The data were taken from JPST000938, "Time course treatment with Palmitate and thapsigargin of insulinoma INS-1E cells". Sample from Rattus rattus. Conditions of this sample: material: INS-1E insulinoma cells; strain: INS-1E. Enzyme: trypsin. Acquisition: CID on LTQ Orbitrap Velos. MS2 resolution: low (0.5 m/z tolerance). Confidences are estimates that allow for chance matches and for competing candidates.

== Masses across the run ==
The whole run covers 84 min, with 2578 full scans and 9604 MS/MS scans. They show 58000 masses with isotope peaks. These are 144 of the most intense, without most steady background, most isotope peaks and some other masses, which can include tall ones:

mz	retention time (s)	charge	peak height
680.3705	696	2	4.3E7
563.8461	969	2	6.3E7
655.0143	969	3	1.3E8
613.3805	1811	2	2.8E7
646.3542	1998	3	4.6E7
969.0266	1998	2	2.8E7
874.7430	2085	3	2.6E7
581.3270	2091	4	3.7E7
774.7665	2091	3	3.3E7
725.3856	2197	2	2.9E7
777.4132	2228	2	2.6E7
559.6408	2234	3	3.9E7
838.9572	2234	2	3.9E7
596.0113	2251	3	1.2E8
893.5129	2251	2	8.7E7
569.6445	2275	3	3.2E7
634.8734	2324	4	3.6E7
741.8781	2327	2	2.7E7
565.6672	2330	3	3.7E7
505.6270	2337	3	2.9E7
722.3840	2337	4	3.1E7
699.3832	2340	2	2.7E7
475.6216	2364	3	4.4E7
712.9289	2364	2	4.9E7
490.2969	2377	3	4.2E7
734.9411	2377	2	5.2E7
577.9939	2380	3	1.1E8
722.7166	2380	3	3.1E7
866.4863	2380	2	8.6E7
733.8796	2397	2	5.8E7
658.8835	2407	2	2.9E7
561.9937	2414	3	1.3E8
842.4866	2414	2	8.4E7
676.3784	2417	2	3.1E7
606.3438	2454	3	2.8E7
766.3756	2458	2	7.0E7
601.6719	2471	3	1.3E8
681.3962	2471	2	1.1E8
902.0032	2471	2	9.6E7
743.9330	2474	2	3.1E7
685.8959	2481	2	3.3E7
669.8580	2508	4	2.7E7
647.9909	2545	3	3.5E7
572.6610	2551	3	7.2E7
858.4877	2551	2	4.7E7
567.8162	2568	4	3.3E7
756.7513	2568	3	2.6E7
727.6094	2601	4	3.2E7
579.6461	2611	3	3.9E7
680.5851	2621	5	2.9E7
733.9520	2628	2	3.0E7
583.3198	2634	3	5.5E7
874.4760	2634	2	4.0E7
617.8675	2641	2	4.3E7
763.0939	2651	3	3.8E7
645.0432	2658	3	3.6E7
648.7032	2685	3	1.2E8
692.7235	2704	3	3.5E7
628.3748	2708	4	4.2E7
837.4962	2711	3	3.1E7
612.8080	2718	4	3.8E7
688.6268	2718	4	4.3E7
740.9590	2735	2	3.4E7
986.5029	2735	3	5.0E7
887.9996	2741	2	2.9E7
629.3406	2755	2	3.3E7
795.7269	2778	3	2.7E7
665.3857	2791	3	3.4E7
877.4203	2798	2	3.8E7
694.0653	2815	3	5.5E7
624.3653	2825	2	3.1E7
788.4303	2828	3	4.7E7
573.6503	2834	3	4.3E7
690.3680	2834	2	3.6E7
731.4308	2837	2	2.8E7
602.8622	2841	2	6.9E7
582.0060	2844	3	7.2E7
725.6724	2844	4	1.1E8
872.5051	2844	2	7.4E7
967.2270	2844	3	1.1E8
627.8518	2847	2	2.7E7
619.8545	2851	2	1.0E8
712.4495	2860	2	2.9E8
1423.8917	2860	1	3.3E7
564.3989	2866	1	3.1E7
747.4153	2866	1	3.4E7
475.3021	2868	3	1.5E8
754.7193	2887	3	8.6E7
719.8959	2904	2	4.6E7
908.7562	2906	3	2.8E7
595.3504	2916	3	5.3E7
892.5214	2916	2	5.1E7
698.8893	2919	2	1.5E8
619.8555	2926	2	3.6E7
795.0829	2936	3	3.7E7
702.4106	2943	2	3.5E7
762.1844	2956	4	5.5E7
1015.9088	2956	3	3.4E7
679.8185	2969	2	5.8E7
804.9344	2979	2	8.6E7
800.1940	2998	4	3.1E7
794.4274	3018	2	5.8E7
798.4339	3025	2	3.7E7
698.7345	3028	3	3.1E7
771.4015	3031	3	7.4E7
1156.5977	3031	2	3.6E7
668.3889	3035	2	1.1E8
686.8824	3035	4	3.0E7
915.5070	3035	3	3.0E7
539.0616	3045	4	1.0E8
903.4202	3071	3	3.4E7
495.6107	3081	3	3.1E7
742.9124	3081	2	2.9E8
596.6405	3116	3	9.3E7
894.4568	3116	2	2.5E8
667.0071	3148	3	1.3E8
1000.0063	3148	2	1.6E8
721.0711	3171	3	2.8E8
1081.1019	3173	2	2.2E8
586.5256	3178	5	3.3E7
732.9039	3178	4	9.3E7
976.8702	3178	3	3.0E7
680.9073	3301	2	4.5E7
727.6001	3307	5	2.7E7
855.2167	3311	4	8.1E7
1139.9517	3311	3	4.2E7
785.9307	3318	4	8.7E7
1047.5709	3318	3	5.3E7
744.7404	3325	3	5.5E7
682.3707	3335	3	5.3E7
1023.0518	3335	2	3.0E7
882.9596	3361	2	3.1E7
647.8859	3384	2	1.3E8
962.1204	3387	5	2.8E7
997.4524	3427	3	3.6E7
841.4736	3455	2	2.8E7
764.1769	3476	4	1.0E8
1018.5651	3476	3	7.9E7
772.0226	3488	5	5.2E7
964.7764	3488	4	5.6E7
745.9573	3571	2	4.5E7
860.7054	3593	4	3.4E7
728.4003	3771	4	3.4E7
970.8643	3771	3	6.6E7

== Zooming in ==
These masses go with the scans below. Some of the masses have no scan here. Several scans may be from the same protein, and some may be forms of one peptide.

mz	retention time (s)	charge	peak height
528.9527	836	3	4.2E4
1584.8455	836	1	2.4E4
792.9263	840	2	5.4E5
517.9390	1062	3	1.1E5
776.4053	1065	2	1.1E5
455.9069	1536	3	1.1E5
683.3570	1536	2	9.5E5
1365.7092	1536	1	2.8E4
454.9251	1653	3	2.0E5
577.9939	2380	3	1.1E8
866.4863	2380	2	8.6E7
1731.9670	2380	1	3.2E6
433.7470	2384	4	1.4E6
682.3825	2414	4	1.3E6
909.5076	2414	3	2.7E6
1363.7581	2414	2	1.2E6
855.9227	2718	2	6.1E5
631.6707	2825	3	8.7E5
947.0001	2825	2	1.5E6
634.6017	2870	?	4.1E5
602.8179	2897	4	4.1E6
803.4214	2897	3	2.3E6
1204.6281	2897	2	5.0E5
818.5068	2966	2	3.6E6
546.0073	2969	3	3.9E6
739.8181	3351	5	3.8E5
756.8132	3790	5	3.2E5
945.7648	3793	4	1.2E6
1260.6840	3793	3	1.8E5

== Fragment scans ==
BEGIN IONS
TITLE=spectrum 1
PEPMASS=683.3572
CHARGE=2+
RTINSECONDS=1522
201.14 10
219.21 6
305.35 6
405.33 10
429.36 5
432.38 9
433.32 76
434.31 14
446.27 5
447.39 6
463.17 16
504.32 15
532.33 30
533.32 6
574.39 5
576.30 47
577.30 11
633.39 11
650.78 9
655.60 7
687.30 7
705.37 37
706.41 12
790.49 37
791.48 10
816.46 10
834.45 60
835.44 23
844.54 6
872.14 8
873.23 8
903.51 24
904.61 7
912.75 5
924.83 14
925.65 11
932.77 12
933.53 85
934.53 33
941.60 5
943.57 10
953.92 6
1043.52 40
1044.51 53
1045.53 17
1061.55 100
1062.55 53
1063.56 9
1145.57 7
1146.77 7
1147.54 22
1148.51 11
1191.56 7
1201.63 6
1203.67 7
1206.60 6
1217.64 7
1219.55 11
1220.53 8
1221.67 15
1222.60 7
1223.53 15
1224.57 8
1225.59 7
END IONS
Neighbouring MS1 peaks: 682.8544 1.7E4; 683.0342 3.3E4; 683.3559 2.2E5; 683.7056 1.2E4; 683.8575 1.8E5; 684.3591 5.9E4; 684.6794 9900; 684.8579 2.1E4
Interpreted peaks:
405.33	a(1)
433.32	b(1)
434.31	b(1) iso1
446.27	y(3)-NH3
463.17	y(3)
504.32	a(2)
532.33	b(2)
533.32	b(2) iso1
576.30	y(4)
577.30	y(4) iso1
633.39	a(3)
687.30	y(5)-H2O
705.37	y(5)
706.41	y(5) iso1
790.49	b(4)
791.48	b(4) iso1
816.46	y(6)-H2O
834.45	y(6)
835.44	y(6) iso1
903.51	b(5)
904.61	b(5) iso1
933.53	y(7)
934.53	y(7) iso1
1191.56	b(7)
Peptide call: (+304.21)-QVEELC(+57.02)QR (confidence 99%)
Source protein: E3 ubiquitin-protein ligase BRE1B (Rnf40, Q8CJB9, Rattus norvegicus)

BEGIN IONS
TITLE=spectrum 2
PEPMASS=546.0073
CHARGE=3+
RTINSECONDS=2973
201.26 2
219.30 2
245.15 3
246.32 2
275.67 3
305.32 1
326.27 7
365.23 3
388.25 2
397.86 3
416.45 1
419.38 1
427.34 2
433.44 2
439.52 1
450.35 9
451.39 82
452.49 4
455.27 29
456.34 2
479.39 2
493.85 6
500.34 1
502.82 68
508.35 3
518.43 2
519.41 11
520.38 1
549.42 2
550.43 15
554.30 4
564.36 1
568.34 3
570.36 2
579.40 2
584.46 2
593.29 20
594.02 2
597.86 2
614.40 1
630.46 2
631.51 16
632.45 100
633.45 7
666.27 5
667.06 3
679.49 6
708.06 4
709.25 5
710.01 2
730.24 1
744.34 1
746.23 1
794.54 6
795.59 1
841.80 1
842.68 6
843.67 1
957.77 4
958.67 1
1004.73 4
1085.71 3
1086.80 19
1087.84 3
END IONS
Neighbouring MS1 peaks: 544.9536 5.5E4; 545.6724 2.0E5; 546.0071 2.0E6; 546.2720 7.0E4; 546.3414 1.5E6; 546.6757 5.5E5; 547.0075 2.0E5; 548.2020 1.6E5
Interpreted peaks:
365.23	b(4)²⁺
397.86	y(4)²⁺
433.44	y(1)-H2O
451.39	y(1)
452.49	y(1) iso1
493.85	y(6)-H2O²⁺
502.82	y(6)²⁺
519.41	b(2)
520.38	b(2) iso1
550.43	y(2)
593.29	b(8)²⁺
632.45	b(3)
633.45	b(3) iso1
679.49	y(3)
794.54	y(4)
795.59	y(4) iso1
842.68	b(5)
843.67	b(5) iso1
957.77	b(6)
958.67	b(6) iso1
1004.73	y(6)
1086.80	b(7)
1087.84	b(7) iso1
Peptide call: (+304.21)-TLIPLDEVK(+304.21) (confidence 99%)
Source protein: Importin 4 (Predicted), isoform CRA_b (Ipo4, A6KH24, Rattus norvegicus)

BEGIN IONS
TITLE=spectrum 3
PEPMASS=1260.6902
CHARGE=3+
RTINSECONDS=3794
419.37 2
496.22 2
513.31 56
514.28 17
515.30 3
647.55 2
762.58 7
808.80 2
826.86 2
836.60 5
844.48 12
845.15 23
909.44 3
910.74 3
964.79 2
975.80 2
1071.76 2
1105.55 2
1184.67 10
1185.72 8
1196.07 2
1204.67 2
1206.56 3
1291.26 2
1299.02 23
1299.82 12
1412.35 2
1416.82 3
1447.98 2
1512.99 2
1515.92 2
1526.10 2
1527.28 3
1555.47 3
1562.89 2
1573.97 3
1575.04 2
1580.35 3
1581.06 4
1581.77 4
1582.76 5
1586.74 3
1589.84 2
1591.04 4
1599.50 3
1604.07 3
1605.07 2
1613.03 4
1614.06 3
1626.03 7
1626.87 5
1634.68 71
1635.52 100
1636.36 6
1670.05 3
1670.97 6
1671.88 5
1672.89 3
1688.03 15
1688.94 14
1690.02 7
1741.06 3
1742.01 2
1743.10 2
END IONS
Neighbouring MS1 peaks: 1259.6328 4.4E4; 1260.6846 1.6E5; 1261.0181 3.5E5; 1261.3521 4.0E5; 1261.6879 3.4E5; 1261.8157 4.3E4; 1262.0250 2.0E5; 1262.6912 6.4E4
Interpreted peaks:
513.31	y(4)
514.28	y(4) iso1
762.58	b(4)
844.48	b(12)²⁺ or y(24)-H2O³⁺
1071.76	y(10)
1184.67	y(11)
1185.72	y(11) iso1
1299.02	b(21)²⁺
1416.82	b(10)
1634.68	b(28)²⁺
1670.05	b(12)-H2O
1670.97	b(12)-NH3
1671.88	b(12)-NH3 iso1
1688.03	b(12)
1688.94	b(12) iso1
1741.06	y(16)
1742.01	y(16) iso1
Peptide call: (+304.21)-RATEQLQTALRDPAALPALC(+57.02)DLLASATDPQIR (confidence 90%)
Source protein: Importin 4 (Predicted), isoform CRA_b (Ipo4, A6KH24, Rattus norvegicus)

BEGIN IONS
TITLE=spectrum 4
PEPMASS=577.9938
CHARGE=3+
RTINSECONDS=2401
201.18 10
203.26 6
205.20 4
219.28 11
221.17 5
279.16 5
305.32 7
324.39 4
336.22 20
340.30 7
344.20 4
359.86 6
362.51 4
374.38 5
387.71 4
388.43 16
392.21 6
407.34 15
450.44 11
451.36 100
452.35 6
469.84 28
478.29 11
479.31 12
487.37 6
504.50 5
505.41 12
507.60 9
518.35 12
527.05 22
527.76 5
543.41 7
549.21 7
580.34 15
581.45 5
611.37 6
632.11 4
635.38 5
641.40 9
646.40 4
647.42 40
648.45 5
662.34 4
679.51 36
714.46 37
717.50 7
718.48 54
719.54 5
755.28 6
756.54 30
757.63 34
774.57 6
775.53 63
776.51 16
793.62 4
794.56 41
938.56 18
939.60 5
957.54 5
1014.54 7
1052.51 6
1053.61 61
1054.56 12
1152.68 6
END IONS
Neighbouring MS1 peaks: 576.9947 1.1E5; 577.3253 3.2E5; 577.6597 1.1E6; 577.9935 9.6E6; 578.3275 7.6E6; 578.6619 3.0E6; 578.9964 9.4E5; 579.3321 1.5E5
Interpreted peaks:
340.30	y(3)²⁺
359.86	b(5)²⁺
388.43	b(6)²⁺
392.21	b(1)
451.36	y(1)
452.35	y(1) iso1
469.84	b(7)²⁺
479.31	y(5)²⁺
487.37	b(2)-H2O
505.41	b(2)
507.60	y(6)²⁺
518.35	b(8)-H2O²⁺
543.41	y(7)²⁺
580.34	y(2)
581.45	y(2) iso1
641.40	b(10)²⁺
647.42	b(4)
648.45	b(4) iso1
679.51	y(3)
718.48	b(5)
719.54	b(5) iso1
775.53	b(6)
794.56	y(4)
938.56	b(7)
957.54	y(5)
1014.54	y(6)
1053.61	b(8)
1054.56	b(8) iso1
1152.68	b(9)
Peptide call: (+304.21)-SLAAAGYDVEK(+304.21) (confidence 99%)
Source protein: Histone H1.1 (H1-1, D4A3K5, Rattus norvegicus)

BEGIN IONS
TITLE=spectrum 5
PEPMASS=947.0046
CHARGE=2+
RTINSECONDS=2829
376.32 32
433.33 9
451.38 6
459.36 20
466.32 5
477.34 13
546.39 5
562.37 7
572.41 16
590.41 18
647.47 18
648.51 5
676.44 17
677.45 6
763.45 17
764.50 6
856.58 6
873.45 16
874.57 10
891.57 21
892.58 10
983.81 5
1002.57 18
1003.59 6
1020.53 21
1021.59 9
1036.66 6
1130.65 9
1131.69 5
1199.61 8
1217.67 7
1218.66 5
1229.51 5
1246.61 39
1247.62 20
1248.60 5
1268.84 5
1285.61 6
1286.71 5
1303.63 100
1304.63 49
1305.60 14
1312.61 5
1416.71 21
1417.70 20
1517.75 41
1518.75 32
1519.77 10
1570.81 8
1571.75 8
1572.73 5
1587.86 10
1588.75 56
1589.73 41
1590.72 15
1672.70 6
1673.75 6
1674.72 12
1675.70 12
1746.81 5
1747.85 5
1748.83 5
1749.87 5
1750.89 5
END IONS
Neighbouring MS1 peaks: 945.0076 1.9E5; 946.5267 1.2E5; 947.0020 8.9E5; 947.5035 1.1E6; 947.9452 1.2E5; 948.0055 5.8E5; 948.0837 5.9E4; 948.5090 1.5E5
Interpreted peaks:
376.32	b(1)
459.36	b(2)-H2O
466.32	y(4)
477.34	b(2)
572.41	b(3)-H2O
590.41	b(3)
647.47	b(4)
648.51	b(4) iso1
676.44	y(6)
677.45	y(6) iso1
763.45	y(7)
764.50	y(7) iso1
856.58	b(6)-NH3
873.45	b(6) or y(8)-H2O
891.57	y(8)
892.58	y(8) iso1
1002.57	b(7)
1020.53	y(9)
1021.59	y(9) iso1
1130.65	b(8)
1199.61	b(9)-H2O
1217.67	b(9)
1218.66	b(9) iso1
1229.51	y(11)-NH3
1246.61	y(11)
1247.62	y(11) iso1
1285.61	y(12)-H2O
1303.63	y(12)
1304.63	y(12) iso1
1416.71	y(13)
1417.70	y(13) iso1
1517.75	y(14)
1518.75	y(14) iso1
Peptide call: (+304.21)-ATLGPEEQSPLGSFR (confidence 99%)
Source protein: Transforming, acidic coiled-coil containing protein 2 (Tacc2, A0A8I6AK68, Rattus norvegicus)

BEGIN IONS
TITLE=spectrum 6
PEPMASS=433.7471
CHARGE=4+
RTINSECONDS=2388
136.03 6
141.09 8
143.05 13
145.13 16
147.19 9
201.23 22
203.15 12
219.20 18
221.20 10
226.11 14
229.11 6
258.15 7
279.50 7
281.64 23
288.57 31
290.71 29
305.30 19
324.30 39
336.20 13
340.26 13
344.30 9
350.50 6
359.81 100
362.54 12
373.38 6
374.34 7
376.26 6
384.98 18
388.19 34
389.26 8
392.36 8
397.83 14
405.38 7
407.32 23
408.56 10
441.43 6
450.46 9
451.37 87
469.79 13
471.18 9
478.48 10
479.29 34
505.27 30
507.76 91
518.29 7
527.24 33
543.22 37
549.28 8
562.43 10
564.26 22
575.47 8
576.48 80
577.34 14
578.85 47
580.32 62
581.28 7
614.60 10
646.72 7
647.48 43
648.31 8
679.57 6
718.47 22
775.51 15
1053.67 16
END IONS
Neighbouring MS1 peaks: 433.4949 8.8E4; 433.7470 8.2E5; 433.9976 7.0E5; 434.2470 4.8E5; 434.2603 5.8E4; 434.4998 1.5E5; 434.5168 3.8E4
Same neutral mass as scan 4, at another charge and at about the same time. The peaks in common include that scan's b(8), y(1), y(2), y(3), y(3)²⁺, y(5)²⁺, y(6)²⁺ and y(7)²⁺.
Interpreted peaks:
136.03	imm(Y)
226.11	y(1)²⁺
290.71	y(2)²⁺
324.30	b(4)²⁺
340.26	y(3)²⁺
359.81	b(5)²⁺
388.19	b(6)²⁺
392.36	b(1)
397.83	y(4)²⁺
451.37	y(1)
469.79	b(7)²⁺
479.29	y(5)²⁺
505.27	b(2)
507.76	y(6)²⁺
518.29	b(8)-H2O²⁺
527.24	b(8)²⁺
543.22	y(7)²⁺
562.43	y(2)-H2O
576.48	b(3)
577.34	b(3) iso1
578.85	y(8)²⁺
580.32	y(2)
581.28	y(2) iso1
614.60	y(9)²⁺
647.48	b(4)
648.31	b(4) iso1
679.57	y(3)
718.47	b(5)
775.51	b(6)
1053.67	b(8)
Peptide call: (+304.21)-SLAAAGYDVEK(+304.21) (confidence 99%)
Source protein: Histone H1.1 (H1-1, D4A3K5, Rattus norvegicus)

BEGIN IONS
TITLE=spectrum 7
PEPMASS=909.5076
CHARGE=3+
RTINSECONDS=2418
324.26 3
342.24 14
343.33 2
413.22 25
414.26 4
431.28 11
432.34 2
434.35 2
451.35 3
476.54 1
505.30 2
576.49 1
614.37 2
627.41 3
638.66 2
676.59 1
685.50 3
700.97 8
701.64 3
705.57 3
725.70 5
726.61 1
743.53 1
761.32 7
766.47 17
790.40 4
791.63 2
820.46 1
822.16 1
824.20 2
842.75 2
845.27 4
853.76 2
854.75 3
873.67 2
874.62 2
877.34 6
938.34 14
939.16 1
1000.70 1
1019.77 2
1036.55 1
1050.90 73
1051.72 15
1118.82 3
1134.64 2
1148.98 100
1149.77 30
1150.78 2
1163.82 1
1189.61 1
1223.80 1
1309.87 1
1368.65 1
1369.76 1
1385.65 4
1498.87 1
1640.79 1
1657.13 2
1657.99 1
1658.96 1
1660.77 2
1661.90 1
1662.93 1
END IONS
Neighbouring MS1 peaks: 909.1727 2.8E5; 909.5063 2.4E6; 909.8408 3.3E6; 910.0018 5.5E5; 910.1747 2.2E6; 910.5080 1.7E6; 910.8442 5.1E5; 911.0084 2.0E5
Interpreted peaks:
342.24	b(3)-H2O
413.22	b(4)-H2O
414.26	b(4)-H2O iso1
431.28	b(4)
432.34	b(4) iso1
434.35	y(1)-NH3
451.35	y(1)
627.41	b(6)
700.97	y(15)³⁺
725.70	y(8)²⁺
761.32	y(9)²⁺
766.47	y(17)³⁺
845.27	y(11)-H2O²⁺
938.34	y(13)²⁺
1050.90	y(15)²⁺
1148.98	y(17)²⁺
Peptide call: (+42.01)-SETAPVPQPASVAPEK(+304.21)PAATK(+304.21) (confidence 99%)
Source protein: Histone H1.1 (H1-1, D4A3K5, Rattus norvegicus)

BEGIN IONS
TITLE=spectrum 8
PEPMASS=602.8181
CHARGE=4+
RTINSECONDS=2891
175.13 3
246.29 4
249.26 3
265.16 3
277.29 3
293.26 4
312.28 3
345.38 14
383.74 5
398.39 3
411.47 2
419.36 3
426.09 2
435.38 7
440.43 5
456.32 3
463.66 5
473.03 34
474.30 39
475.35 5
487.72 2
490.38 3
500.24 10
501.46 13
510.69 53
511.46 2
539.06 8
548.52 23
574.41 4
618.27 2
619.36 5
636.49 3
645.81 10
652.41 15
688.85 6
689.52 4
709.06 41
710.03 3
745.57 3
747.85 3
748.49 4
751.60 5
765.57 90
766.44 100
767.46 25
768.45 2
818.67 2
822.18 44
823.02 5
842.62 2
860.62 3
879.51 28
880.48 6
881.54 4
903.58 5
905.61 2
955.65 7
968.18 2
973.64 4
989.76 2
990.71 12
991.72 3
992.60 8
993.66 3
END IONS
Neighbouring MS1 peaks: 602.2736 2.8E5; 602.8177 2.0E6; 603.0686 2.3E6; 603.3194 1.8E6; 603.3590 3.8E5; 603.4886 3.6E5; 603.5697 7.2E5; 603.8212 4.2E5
Interpreted peaks:
175.13	y(1)
246.29	y(2)
345.38	y(3)
419.36	b(1)
456.32	y(4)-H2O
473.03	b(9)³⁺
474.30	y(4)
475.35	y(4) iso1
490.38	b(2)
548.52	y(13)³⁺ or b(11)³⁺
619.36	b(3)
645.81	b(13)³⁺
652.41	b(8)²⁺
709.06	b(9)²⁺
765.57	b(10)²⁺
766.44	y(6) or b(4)
822.18	y(13)²⁺ or b(11)²⁺
879.51	y(7)
880.48	y(7) iso1
903.58	b(12)²⁺
968.18	b(13)²⁺
992.60	y(8)
993.66	y(8) iso1
Peptide call: (+304.21)-NAEFDRHELLIYEEVAR (confidence 99%)
Source protein: MAGUK p55 subfamily member 2 (Mpp2, D3ZAA9, Rattus norvegicus)

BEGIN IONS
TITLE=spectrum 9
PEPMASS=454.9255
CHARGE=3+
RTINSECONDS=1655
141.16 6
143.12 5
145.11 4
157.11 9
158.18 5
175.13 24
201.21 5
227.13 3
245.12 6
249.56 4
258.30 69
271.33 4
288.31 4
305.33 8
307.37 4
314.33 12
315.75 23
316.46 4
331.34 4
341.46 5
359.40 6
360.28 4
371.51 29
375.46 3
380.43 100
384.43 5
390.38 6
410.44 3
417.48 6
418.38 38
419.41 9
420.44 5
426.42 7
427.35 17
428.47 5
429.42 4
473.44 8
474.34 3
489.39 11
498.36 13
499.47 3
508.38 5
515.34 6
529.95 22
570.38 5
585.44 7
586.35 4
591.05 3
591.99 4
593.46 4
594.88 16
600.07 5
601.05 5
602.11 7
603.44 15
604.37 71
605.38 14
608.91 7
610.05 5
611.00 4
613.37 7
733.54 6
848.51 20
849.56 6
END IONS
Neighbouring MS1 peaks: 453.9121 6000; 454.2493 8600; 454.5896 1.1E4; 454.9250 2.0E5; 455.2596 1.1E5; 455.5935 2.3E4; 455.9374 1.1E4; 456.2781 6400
Interpreted peaks:
157.11	y(1)-H2O
175.13	y(1)
258.30	y(4)²⁺
314.33	y(2)-NH3
315.75	y(5)²⁺
331.34	y(2)
380.43	y(6)²⁺
390.38	a(1)
418.38	b(1)
419.41	b(1) iso1
427.35	y(3)-NH3
428.47	y(3)-NH3 iso1
473.44	y(8)²⁺
489.39	b(2)
498.36	y(4)-NH3
499.47	y(4)-NH3 iso1
515.34	y(4)
594.88	b(8)²⁺
604.37	b(3)
605.38	b(3) iso1
733.54	b(4)
848.51	b(5)
849.56	b(5) iso1
Peptide call: (+304.21)-IADEDALRR (confidence 99%)
Source protein: E3 ubiquitin-protein ligase BRE1B (Rnf40, Q8CJB9, Rattus norvegicus)

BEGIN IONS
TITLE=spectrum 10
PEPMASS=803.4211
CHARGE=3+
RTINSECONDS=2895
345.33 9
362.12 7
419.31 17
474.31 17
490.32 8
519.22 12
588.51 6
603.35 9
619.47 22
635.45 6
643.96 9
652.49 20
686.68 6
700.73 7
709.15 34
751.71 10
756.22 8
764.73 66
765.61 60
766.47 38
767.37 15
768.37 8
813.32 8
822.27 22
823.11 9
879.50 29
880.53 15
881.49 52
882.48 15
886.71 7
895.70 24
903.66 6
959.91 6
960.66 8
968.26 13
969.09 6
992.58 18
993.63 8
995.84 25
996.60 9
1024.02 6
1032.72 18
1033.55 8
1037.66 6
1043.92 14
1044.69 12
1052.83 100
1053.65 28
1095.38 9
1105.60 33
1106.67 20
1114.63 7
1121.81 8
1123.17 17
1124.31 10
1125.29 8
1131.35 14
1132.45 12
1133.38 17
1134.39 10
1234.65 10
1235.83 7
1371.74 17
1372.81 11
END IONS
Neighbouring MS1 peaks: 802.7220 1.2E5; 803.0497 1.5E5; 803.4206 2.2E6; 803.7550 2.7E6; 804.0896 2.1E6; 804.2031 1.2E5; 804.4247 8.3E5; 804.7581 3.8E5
The same neutral mass as scan 8, in a different charge state and at about the same time. Recurring here: scan 8's b(8)²⁺, b(9)²⁺, b(12)²⁺, b(13)²⁺, y(3), y(4), y(7) and y(8).
Interpreted peaks:
345.33	y(3)
419.31	b(1)
474.31	y(4)
490.32	b(2)
519.22	b(6)²⁺
603.35	y(5)
619.47	b(3)
652.49	b(8)²⁺
686.68	y(11)²⁺
709.15	b(9)²⁺
764.73	y(12)²⁺
822.27	y(13)²⁺ or b(11)²⁺
879.50	y(7)
880.53	y(7) iso1
881.49	b(5)
882.48	b(5) iso1
886.71	y(14)-H2O²⁺
895.70	y(14)²⁺
903.66	b(12)²⁺
968.26	b(13)²⁺
992.58	y(8)
993.63	y(8) iso1
995.84	y(16)²⁺
1032.72	b(14)²⁺
1037.66	b(6)
1105.60	y(9)
1106.67	y(9) iso1
1234.65	y(10)
1235.83	y(10) iso1
1371.74	y(11)
1372.81	y(11) iso1
Peptide call: (+304.21)-NAEFDRHELLIYEEVAR (confidence 99%)
Source protein: MAGUK p55 subfamily member 2 (Mpp2, D3ZAA9, Rattus norvegicus)

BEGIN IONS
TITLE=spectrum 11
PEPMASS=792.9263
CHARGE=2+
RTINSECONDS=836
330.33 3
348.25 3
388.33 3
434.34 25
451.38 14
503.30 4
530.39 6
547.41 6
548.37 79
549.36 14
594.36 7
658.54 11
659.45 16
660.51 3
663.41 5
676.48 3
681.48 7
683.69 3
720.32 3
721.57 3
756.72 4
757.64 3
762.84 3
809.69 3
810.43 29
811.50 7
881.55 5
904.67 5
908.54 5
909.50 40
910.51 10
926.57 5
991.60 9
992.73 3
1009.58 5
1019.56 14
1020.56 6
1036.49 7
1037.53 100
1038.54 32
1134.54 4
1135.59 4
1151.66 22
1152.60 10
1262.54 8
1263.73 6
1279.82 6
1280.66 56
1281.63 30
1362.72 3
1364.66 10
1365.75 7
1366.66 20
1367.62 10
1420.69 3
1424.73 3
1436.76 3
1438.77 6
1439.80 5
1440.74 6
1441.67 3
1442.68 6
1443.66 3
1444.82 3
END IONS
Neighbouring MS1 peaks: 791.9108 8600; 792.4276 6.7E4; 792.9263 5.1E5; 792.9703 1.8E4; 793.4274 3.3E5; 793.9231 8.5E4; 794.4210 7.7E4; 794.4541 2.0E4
Interpreted peaks:
388.33	y(4)²⁺
434.34	b(1)
451.38	y(1)
530.39	y(2)-H2O
548.37	y(2)
549.36	y(2) iso1
594.36	b(2)
658.54	y(3)-H2O
659.45	y(3)-NH3
660.51	y(3)-NH3 iso1
663.41	b(3)-H2O
676.48	y(3)
681.48	b(3)
810.43	b(4)
811.50	b(4) iso1
881.55	a(5)
904.67	y(5)
909.50	b(5)
910.51	b(5) iso1
991.60	y(6)
992.73	y(6) iso1
1009.58	a(6)
1019.56	b(6)-H2O
1037.53	b(6)
1038.54	b(6) iso1
1151.66	y(7)
1152.60	y(7) iso1
Peptide call: (+304.21)-EC(+57.02)SEVQPK(+304.21) (confidence 99%)
Source protein: NADH dehydrogenase [ubiquinone] 1 alpha subcomplex subunit 2 (Ndufa2, D3ZS58, Rattus norvegicus)

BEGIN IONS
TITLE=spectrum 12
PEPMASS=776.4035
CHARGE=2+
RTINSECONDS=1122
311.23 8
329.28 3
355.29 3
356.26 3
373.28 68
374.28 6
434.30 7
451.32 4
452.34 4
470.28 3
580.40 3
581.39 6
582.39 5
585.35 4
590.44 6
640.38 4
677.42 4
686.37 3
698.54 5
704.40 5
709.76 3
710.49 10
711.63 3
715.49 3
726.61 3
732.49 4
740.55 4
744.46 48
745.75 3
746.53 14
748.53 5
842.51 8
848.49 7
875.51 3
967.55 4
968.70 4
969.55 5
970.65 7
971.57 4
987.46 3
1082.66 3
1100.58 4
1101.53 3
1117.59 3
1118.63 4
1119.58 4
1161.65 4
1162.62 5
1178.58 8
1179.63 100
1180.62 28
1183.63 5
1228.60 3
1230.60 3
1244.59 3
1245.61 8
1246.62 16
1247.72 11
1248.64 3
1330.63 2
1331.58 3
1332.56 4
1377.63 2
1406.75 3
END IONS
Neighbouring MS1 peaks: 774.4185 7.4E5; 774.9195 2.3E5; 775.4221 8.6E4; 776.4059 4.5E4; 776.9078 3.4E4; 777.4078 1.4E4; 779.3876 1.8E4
Interpreted peaks:
355.29	y(3)-H2O
356.26	y(3)-NH3
373.28	y(3)
374.28	y(3) iso1
434.30	b(1)
470.28	y(4)-H2O
581.39	b(2)
585.35	y(5)
710.49	b(3)
711.63	b(3) iso1
842.51	y(7)
967.55	b(5)
1100.58	y(9)-H2O
1118.63	y(9)
1161.65	b(7)-H2O
1162.62	b(7)-NH3
1179.63	b(7)
1180.62	b(7) iso1
Peptide call: (+304.21)-EFETRPDPTR (confidence 99%)
Source protein: Myeloid differentiation primary response protein MyD88 (Myd88, Q6Y1S1, Rattus norvegicus)

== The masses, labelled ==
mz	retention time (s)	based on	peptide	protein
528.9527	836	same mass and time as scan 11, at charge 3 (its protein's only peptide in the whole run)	(+304.21)-EC(+57.02)SEVQPK(+304.21)	Ndufa2 (rests on one peptide)
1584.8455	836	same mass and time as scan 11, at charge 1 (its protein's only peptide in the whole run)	(+304.21)-EC(+57.02)SEVQPK(+304.21)	Ndufa2 (rests on one peptide)
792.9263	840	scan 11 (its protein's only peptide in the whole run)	(+304.21)-EC(+57.02)SEVQPK(+304.21)	Ndufa2 (rests on one peptide)
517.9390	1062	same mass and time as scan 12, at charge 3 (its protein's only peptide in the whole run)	(+304.21)-EFETRPDPTR	Myd88 (rests on one peptide)
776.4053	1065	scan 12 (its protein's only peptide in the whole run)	(+304.21)-EFETRPDPTR	Myd88 (rests on one peptide)
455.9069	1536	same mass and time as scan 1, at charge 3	(+304.21)-QVEELC(+57.02)QR	Rnf40
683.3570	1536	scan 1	(+304.21)-QVEELC(+57.02)QR	Rnf40
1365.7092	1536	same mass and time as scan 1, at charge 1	(+304.21)-QVEELC(+57.02)QR	Rnf40
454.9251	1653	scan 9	(+304.21)-IADEDALRR	Rnf40
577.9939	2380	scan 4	(+304.21)-SLAAAGYDVEK(+304.21)	H1-1
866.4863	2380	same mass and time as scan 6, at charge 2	(+304.21)-SLAAAGYDVEK(+304.21)	H1-1
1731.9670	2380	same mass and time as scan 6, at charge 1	(+304.21)-SLAAAGYDVEK(+304.21)	H1-1
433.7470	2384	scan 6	(+304.21)-SLAAAGYDVEK(+304.21)	H1-1
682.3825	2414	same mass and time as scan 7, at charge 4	(+42.01)-SETAPVPQPASVAPEK(+304.21)PAATK(+304.21)	H1-1
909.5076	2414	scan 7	(+42.01)-SETAPVPQPASVAPEK(+304.21)PAATK(+304.21)	H1-1
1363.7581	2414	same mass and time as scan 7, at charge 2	(+42.01)-SETAPVPQPASVAPEK(+304.21)PAATK(+304.21)	H1-1
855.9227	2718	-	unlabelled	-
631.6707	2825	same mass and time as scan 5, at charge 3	(+304.21)-ATLGPEEQSPLGSFR	Tacc2
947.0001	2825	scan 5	(+304.21)-ATLGPEEQSPLGSFR	Tacc2
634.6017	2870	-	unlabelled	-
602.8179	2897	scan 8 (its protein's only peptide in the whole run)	(+304.21)-NAEFDRHELLIYEEVAR	Mpp2 (rests on one peptide)
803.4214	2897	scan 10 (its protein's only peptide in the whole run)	(+304.21)-NAEFDRHELLIYEEVAR	Mpp2 (rests on one peptide)
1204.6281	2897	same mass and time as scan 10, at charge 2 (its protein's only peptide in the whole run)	(+304.21)-NAEFDRHELLIYEEVAR	Mpp2 (rests on one peptide)
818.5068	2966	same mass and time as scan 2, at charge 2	(+304.21)-TLIPLDEVK(+304.21)	Ipo4
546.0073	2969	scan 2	(+304.21)-TLIPLDEVK(+304.21)	Ipo4
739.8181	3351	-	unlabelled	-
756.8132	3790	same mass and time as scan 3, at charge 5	(+304.21)-RATEQLQTALRDPAALPALC(+57.02)DLLASATDPQIR	Ipo4
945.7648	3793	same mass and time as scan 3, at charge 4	(+304.21)-RATEQLQTALRDPAALPALC(+57.02)DLLASATDPQIR	Ipo4
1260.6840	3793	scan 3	(+304.21)-RATEQLQTALRDPAALPALC(+57.02)DLLASATDPQIR	Ipo4

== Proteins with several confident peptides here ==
- Scans 1 and 9: 2 peptides of E3 ubiquitin-protein ligase BRE1B (Rnf40, Q8CJB9, Rattus norvegicus). These scans cover residues 206-213 and 722-730 of its 1002 residues.
- Scans 2 and 3: 2 peptides of Importin 4 (Predicted), isoform CRA_b (Ipo4, A6KH24, Rattus norvegicus). These scans cover residues 23-54 and 212-220 of its 1081 residues.
- Scans 4, 6 and 7: 2 peptides of Histone H1.1 (H1-1, D4A3K5, Rattus norvegicus). These scans cover residues 2-22 and 67-77 of its 214 residues.